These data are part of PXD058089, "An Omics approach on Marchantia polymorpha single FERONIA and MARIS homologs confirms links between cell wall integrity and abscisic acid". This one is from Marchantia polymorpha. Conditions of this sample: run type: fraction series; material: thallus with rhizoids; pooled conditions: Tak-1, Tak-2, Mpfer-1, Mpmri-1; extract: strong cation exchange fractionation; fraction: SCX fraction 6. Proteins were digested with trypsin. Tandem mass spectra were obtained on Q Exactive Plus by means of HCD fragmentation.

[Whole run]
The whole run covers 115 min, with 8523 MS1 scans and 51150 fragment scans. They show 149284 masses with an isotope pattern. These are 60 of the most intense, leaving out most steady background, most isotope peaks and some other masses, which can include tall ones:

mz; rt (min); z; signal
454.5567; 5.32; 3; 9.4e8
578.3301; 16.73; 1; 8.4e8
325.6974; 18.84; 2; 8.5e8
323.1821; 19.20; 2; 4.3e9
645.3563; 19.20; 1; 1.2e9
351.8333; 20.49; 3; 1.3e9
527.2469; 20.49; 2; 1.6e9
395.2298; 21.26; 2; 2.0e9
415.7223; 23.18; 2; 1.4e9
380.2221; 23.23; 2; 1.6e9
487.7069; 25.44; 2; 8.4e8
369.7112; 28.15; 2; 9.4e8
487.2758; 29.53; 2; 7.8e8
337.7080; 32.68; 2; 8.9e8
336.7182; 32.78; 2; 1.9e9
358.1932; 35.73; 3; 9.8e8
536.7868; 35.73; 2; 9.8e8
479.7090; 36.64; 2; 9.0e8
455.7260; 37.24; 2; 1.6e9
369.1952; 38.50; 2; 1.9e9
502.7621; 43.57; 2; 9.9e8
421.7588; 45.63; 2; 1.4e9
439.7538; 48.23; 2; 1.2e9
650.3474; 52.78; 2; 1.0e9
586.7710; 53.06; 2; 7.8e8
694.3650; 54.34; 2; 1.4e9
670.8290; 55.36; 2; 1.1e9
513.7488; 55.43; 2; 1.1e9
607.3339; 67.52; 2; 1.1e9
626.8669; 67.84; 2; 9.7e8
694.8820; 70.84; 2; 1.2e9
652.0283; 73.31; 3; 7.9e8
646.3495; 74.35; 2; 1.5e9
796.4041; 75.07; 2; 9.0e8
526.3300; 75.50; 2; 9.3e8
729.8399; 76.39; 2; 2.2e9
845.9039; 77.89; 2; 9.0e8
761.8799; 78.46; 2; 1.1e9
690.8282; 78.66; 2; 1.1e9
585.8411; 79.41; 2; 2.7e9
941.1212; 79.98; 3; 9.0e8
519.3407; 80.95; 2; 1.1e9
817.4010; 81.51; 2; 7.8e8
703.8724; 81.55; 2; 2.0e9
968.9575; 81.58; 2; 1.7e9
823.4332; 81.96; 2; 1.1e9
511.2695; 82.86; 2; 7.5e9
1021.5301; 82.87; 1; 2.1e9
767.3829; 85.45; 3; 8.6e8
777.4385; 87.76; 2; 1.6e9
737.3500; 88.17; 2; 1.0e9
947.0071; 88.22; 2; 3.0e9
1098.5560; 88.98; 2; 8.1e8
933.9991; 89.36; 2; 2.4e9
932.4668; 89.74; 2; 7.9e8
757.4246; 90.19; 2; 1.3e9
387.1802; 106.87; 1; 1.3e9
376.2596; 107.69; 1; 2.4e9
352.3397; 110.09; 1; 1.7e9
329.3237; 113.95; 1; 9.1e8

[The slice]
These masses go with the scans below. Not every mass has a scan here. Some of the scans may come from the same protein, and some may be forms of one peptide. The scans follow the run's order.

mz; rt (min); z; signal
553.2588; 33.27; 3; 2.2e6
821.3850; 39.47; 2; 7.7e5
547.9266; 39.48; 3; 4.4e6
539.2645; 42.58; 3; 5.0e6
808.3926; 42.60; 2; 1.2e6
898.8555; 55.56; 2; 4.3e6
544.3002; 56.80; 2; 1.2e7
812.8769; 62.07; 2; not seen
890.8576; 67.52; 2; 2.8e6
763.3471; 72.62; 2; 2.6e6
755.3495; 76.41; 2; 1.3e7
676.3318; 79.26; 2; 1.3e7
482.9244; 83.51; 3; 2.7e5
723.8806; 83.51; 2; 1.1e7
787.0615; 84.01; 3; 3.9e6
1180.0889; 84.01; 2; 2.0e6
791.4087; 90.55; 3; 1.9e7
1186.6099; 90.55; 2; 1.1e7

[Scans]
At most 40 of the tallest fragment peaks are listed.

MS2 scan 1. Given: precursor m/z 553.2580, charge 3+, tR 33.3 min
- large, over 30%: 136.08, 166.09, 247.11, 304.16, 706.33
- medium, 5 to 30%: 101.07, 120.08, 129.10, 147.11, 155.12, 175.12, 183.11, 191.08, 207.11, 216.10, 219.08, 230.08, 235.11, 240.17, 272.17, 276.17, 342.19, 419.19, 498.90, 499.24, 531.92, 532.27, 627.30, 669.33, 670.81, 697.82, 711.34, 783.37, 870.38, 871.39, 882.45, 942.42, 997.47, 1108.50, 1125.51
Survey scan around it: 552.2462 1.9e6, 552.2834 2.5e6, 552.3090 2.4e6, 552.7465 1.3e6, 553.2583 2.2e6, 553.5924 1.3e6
Fragment ions: 101.07 [imm(Q)]; 175.12 [y1]; 183.11 [b2-CH4SO]; 191.08 [int M(+15.99)A-CO]; 216.10 [int ASG]; 219.08 [int M(+15.99)A]; 247.11 [b2]; 304.16 [y2]; 419.19 [y3]; 499.24 [y8²⁺]; 531.92 [prec-CH4SO³⁺]; 532.27 [y4]; 627.30 [y11²⁺]; 669.33 [y5]; 670.81 [y12²⁺]; 697.82 [y13-NH3²⁺]; 706.33 [y13²⁺]; 783.37 [y6]; 882.45 [y7]; 997.47 [y8]
Sequences that fit:
1. VM(+15.99)ASGAQDVNHLDER | 99%

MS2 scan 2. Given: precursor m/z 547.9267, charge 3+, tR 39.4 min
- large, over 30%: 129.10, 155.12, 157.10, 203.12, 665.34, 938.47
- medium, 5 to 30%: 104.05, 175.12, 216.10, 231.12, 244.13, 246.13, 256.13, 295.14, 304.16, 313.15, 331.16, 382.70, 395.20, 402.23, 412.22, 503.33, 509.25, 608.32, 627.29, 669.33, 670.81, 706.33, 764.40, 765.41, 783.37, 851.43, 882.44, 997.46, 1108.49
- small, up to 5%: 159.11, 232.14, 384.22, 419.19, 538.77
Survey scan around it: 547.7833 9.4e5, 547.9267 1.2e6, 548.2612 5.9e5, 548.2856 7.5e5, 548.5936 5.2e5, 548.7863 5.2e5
Relative to scan 1, this peptide measures about 15.99 Da lighter. Shared peaks include that scan's y3, y5, y6, y7, y8, y11²⁺, y12²⁺ and y13²⁺. Shifted by that mass: scan 1's b2 to 231.12.
Fragment ions: 104.05 [imm(M)]; 175.12 [y1]; 203.12 [a2]; 216.10 [int ASG]; 231.12 [b2]; 304.16 [y2]; 419.19 [y3]; 627.29 [y11²⁺]; 669.33 [y5]; 670.81 [y12²⁺]; 706.33 [y13²⁺]; 783.37 [y6]; 882.44 [y7]; 997.46 [y8]; 1108.49 [y9-NH3]
Sequences that fit:
1. VMASGAQDVNHLDER | 99%

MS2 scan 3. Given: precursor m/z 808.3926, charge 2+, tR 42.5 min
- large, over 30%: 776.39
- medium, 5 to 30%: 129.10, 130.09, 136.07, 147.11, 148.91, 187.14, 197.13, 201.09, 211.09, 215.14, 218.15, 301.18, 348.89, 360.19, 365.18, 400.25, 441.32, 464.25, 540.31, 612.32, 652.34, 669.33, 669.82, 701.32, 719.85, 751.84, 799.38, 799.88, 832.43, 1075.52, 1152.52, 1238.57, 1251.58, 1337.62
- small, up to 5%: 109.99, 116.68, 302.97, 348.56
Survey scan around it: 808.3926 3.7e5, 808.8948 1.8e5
Fragment ions: 129.10 [y1-H2O]; 130.09 [y1-NH3]; 136.07 [imm(Y)]; 147.11 [y1]; 187.14 [a2]; 197.13 [b2-H2O]; 215.14 [b2]; 218.15 [y2]; 301.18 [y3-CH4SO]; 360.19 [b3-H2O]; 365.18 [y3]; 400.25 [y4-CH4SO]; 464.25 [y4]; 669.33 [b5]; 701.32 [y11²⁺]; 719.85 [y12-CH4SO²⁺]; 751.84 [y12²⁺]; 776.39 [prec-CH4SO²⁺]; 799.38 [prec-H2O²⁺]; 799.88 [prec-NH3²⁺]; 832.43 [y7]; 1075.52 [y9]; 1152.52 [b9]; 1238.57 [y10]; 1251.58 [b10]
Sequences that fit:
1. ITYYQDRPDVM(+15.99)AK | 99%

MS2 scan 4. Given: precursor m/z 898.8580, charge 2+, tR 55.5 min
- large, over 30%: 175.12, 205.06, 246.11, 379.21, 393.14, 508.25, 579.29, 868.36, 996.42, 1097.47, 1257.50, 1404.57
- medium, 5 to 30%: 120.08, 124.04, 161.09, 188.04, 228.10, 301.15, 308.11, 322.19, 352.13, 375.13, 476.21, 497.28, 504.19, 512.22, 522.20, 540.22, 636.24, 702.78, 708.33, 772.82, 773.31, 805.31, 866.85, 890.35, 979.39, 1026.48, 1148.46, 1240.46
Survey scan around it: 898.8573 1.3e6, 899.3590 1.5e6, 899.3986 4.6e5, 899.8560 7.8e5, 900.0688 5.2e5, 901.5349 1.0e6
Fragment ions: 120.08 [imm(F)]; 161.09 [a2]; 175.12 [y1]; 205.06 [int GM(+15.99)]; 228.10 [b3-H2O]; 246.11 [b3]; 308.11 [int FC(+57.02)]; 322.19 [y2]; 352.13 [int GM(+15.99)F]; 375.13 [b4-H2O]; 379.21 [y3]; 393.14 [b4]; 508.25 [y4]; 512.22 [a5]; 522.20 [b5-H2O]; 540.22 [b5]; 579.29 [y5]; 702.78 [y11²⁺]; 708.33 [y6]; 866.85 [prec-CH4SO²⁺]; 868.36 [y7]; 890.35 [prec-NH3²⁺]; 979.39 [y8-NH3]; 996.42 [y8]; 1097.47 [y9]; 1257.50 [y10]; 1404.57 [y11]
Sequences that fit:
1. STGM(+15.99)FC(+57.02)TQC(+57.02)EAEGFR | 99%

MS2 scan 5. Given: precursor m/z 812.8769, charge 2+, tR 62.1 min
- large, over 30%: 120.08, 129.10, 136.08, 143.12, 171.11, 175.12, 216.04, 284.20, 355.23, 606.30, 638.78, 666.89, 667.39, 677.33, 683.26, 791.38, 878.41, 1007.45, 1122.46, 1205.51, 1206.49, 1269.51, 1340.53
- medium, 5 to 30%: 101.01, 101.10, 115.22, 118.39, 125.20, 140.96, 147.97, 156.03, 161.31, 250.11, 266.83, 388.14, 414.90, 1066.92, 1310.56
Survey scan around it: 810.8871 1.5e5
Fragment ions: nothing assigned
Sequences that fit: unknown

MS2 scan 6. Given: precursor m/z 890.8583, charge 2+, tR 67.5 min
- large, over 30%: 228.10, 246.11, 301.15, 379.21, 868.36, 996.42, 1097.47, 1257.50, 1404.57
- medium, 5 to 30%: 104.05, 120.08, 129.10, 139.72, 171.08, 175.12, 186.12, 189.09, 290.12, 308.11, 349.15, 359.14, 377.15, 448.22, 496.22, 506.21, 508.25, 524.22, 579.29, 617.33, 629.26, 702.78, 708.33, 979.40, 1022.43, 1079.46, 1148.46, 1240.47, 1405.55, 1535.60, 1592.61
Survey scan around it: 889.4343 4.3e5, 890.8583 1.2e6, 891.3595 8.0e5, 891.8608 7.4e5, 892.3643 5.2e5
Against scan 4, the neutral mass is about 16.00 Da lighter. Recurring here: that scan's y5, y6, y7, y8, y9, y10, y11 and y11²⁺. Moved by the same mass: that scan's b4 to 377.15, b5 to 524.22.
Fragment ions: 104.05 [imm(M)]; 120.08 [imm(F)]; 171.08 [b2-H2O]; 175.12 [y1]; 189.09 [b2]; 228.10 [b3-H2O]; 246.11 [b3]; 290.12 [int TGM]; 308.11 [int FC(+57.02)]; 349.15 [a4]; 359.14 [b4-H2O]; 377.15 [b4]; 379.21 [y3]; 496.22 [a5]; 506.21 [b5-H2O]; 508.25 [y4]; 524.22 [b5]; 579.29 [y5]; 629.26 [y10²⁺]; 702.78 [y11²⁺]; 708.33 [y6]; 868.36 [y7]; 979.40 [y8-NH3]; 996.42 [y8]; 1079.46 [y9-H2O]; 1097.47 [y9]; 1240.47 [y10-NH3]; 1257.50 [y10]; 1404.57 [y11]; 1535.60 [y12]; 1592.61 [y13]
Sequences that fit:
1. STGMFC(+57.02)TQC(+57.02)EAEGFR | 99%

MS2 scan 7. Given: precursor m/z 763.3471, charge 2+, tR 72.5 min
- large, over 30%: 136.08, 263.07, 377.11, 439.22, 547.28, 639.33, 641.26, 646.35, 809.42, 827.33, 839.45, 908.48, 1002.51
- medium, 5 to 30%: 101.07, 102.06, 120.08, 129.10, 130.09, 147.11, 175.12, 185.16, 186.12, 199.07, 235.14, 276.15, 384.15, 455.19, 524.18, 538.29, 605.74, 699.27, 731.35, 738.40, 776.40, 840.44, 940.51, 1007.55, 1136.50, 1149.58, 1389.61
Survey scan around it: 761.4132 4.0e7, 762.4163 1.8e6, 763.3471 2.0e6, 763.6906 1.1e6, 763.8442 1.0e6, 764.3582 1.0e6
Fragment ions: 102.06 [imm(E)]; 120.08 [imm(F)]; 129.10 [y1-H2O]; 130.09 [y1-NH3]; 136.08 [imm(Y)]; 147.11 [y1]; 199.07 [b2-CH4SO]; 263.07 [b2]; 276.15 [y2]; 377.11 [b3]; 439.22 [y3]; 524.18 [b4]; 538.29 [y4]; 639.33 [y5]; 731.35 [prec-CH4SO²⁺]; 738.40 [y6]; 839.45 [y7]; 1002.51 [y8]; 1149.58 [y9]
Sequences that fit:
1. M(+15.99)DNFYTVTVYEK | 99%

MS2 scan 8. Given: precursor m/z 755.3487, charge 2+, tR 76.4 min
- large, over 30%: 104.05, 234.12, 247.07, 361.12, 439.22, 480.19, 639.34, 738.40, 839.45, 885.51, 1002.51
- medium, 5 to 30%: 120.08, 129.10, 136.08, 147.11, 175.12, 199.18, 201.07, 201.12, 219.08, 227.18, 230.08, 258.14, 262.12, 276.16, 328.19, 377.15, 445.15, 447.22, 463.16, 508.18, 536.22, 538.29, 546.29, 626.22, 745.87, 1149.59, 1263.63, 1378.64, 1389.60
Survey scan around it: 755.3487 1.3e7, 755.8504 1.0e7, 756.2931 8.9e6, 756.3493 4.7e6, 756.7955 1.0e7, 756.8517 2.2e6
Relative to scan 7, this peptide measures about 16.00 Da lighter. The peaks in common include scan 7's y2, y3, y4, y5, y6, y7, y8 and y9. Shifted by that mass: scan 7's b2 to 247.07, b3 to 361.12, b4 to 508.18.
Fragment ions: 104.05 [imm(M)]; 120.08 [imm(F)]; 129.10 [y1-H2O]; 136.08 [imm(Y)]; 147.11 [y1]; 201.12 [int TV]; 219.08 [a2]; 230.08 [int DN]; 234.12 [int NF-CO]; 247.07 [b2]; 258.14 [y2-H2O]; 262.12 [int NF]; 276.16 [y2]; 361.12 [b3]; 377.15 [int DNF]; 439.22 [y3]; 480.19 [a4]; 508.18 [b4]; 538.29 [y4]; 639.34 [y5]; 738.40 [y6]; 839.45 [y7]; 1002.51 [y8]; 1149.59 [y9]; 1263.63 [y10]; 1378.64 [y11]
Sequences that fit:
1. MDNFYTVTVYEK | 99%

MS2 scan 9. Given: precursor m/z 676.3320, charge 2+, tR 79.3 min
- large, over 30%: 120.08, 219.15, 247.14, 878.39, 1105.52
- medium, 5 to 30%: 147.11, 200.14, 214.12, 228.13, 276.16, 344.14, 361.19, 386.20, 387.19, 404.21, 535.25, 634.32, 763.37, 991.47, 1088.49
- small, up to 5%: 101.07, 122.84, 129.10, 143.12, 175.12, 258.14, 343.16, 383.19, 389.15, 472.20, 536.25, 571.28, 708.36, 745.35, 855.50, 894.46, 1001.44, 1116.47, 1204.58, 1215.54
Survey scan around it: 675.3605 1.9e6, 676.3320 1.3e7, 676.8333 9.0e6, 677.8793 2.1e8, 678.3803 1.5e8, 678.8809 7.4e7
Fragment ions: 101.07 [imm(Q)]; 120.08 [imm(F)]; 129.10 [y1-H2O]; 147.11 [y1]; 200.14 [int NL-CO]; 214.12 [int VN]; 219.15 [a2]; 228.13 [int NL]; 247.14 [b2]; 258.14 [y2-H2O]; 276.16 [y2]; 343.16 [int NLD]; 344.14 [int DEV]; 361.19 [b3]; 386.20 [y3-H2O]; 387.19 [y3-NH3]; 389.15 [int MQE]; 404.21 [y3]; 472.20 [int NLDE]; 535.25 [y4]; 634.32 [y5]; 745.35 [y6-H2O]; 763.37 [y6]; 878.39 [y7]; 991.47 [y8]; 1088.49 [y9-NH3]; 1105.52 [y9]; 1204.58 [y10]
Sequences that fit:
1. FVNLDEVMQEK | 99%

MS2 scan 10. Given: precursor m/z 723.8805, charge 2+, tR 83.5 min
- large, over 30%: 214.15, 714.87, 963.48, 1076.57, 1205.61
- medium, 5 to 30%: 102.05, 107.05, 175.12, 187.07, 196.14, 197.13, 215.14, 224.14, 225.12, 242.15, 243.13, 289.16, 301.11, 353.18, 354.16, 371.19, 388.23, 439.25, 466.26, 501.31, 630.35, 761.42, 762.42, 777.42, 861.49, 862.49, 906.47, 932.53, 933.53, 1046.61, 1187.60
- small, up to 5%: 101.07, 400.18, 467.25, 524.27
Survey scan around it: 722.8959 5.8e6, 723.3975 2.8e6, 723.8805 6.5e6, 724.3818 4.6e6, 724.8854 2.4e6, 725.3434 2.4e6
Fragment ions: 101.07 [a1]; 102.05 [imm(E)]; 175.12 [y1]; 187.07 [int GE]; 214.15 [a2]; 215.14 [int LE-CO]; 224.14 [b2-H2O]; 225.12 [b2-NH3]; 242.15 [b2]; 243.13 [int LE]; 289.16 [y2]; 353.18 [b3-H2O]; 354.16 [b3-NH3]; 371.19 [b3]; 388.23 [y3]; 466.26 [b4-H2O]; 467.25 [b4-NH3]; 501.31 [y4]; 524.27 [b5-NH3]; 630.35 [y5]; 714.87 [prec-H2O²⁺]; 777.42 [y6]; 906.47 [y7]; 963.48 [y8]; 1076.57 [y9]; 1187.60 [y10-H2O]; 1205.61 [y10]
Sequences that fit:
1. QLEIGEFEIVNR | 99%

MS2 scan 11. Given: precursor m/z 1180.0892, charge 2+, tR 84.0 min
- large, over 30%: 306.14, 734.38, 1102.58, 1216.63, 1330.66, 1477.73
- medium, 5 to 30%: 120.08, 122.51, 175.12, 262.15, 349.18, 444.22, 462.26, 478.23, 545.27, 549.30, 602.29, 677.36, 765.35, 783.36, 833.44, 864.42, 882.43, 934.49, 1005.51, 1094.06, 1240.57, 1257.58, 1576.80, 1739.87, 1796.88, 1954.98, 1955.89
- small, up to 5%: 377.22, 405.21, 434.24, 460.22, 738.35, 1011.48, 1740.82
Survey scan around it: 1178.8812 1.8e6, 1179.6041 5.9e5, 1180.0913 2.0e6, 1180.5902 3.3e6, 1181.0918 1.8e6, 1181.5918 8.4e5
Fragment ions: 120.08 [imm(F)]; 175.12 [y1]; 262.15 [y2]; 306.14 [b3]; 349.18 [y3]; 377.22 [a4]; 405.21 [b4]; 444.22 [b5-H2O]; 462.26 [y4]; 545.27 [b6-H2O]; 549.30 [y5]; 602.29 [b7-H2O]; 677.36 [y6]; 734.38 [y7]; 765.35 [b8-H2O]; 783.36 [b8]; 833.44 [y8]; 864.42 [b9-H2O]; 882.43 [b9]; 934.49 [y9]; 1005.51 [y10]; 1011.48 [b10-H2O]; 1102.58 [y11]; 1216.63 [y12]; 1240.57 [b12-NH3]; 1257.58 [b12]; 1330.66 [y13]; 1477.73 [y14]; 1576.80 [y15]; 1739.87 [y16]; 1796.88 [y17]; 1954.98 [y19]
Sequences that fit:
1. TGFVGTGYVFNNPATVGQSISSR | 99%

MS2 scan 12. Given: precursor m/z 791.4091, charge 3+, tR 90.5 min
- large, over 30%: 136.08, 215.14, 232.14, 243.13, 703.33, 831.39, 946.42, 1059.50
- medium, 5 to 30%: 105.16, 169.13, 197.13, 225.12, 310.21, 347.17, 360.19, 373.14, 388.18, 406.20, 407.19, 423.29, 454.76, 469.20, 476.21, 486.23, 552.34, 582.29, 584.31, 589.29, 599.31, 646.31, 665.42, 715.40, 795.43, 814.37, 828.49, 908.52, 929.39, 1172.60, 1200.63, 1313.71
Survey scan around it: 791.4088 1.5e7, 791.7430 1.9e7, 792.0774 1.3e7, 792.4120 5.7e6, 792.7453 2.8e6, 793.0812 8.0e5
Fragment ions: 136.08 [imm(Y)]; 169.13 [int PV-CO]; 197.13 [int PV]; 215.14 [a2]; 225.12 [b2-H2O]; 232.14 [y2]; 243.13 [b2]; 310.21 [int PVL]; 347.17 [y3]; 360.19 [int YPV]; 373.14 [int SNGN]; 388.18 [b3-H2O]; 406.20 [b3]; 407.19 [y8-H2O²⁺]; 423.29 [int PVLL]; 476.21 [y4]; 584.31 [b5-H2O]; 589.29 [y5]; 646.31 [y6]; 703.33 [y7]; 715.40 [b6]; 814.37 [y8-NH3]; 828.49 [b7]; 831.39 [y8]; 929.39 [y9-NH3]; 946.42 [y9]; 1059.50 [y10]; 1172.60 [y11]; 1200.63 [b11]; 1313.71 [b12]
Sequences that fit:
1. ELYPVLLSNGNLIDQGGLEDGR | 99%

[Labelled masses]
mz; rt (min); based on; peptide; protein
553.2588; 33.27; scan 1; VM(+15.99)ASGAQDVNHLDER; Gfo/Idh/MocA-like oxidoreductase N-terminal domain-containing protein (A0A176WKX9)
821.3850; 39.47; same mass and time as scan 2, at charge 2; VMASGAQDVNHLDER; Gfo/Idh/MocA-like oxidoreductase N-terminal domain-containing protein (A0A176WKX9)
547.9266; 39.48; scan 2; VMASGAQDVNHLDER; Gfo/Idh/MocA-like oxidoreductase N-terminal domain-containing protein (A0A176WKX9)
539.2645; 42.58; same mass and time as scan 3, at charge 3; ITYYQDRPDVM(+15.99)AK; Puromycin-sensitive aminopeptidase (A0A2R6X1M0)
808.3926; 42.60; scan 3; ITYYQDRPDVM(+15.99)AK; Puromycin-sensitive aminopeptidase (A0A2R6X1M0)
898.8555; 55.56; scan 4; STGM(+15.99)FC(+57.02)TQC(+57.02)EAEGFR; Puromycin-sensitive aminopeptidase (A0A2R6X1M0)
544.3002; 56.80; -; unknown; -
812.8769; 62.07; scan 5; unknown; -
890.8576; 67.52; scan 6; STGMFC(+57.02)TQC(+57.02)EAEGFR; Puromycin-sensitive aminopeptidase (A0A2R6X1M0)
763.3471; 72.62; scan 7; M(+15.99)DNFYTVTVYEK; Puromycin-sensitive aminopeptidase (A0A2R6X1M0)
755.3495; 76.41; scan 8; MDNFYTVTVYEK; Puromycin-sensitive aminopeptidase (A0A2R6X1M0)
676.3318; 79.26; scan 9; FVNLDEVMQEK; Gfo/Idh/MocA-like oxidoreductase N-terminal domain-containing protein (A0A176WKX9)
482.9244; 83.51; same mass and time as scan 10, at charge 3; QLEIGEFEIVNR; Puromycin-sensitive aminopeptidase (A0A2R6X1M0)
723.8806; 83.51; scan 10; QLEIGEFEIVNR; Puromycin-sensitive aminopeptidase (A0A2R6X1M0)
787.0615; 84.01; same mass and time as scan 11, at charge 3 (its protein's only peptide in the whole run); TGFVGTGYVFNNPATVGQSISSR; Dirigent protein (A0A176W504) (rests on one peptide)
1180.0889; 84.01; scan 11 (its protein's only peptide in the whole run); TGFVGTGYVFNNPATVGQSISSR; Dirigent protein (A0A176W504) (rests on one peptide)
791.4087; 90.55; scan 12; ELYPVLLSNGNLIDQGGLEDGR; Puromycin-sensitive aminopeptidase (A0A2R6X1M0)
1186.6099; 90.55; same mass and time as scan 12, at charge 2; ELYPVLLSNGNLIDQGGLEDGR; Puromycin-sensitive aminopeptidase (A0A2R6X1M0)

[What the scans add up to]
- Scans 1, 2 and 9: 2 peptides of Gfo/Idh/MocA-like oxidoreductase N-terminal domain-containing protein (AXG93_673s1390, A0A176WKX9). These scans cover residues 228-242 and 378-388 of its 396 residues.
- Scans 3, 4, 6, 7, 8, 10 and 12: 5 peptides of Puromycin-sensitive aminopeptidase (MARPO_0042s0035, A0A2R6X1M0). These scans cover residues 173-184, 218-232, 234-246, 256-277 and 478-489 of its 990 residues.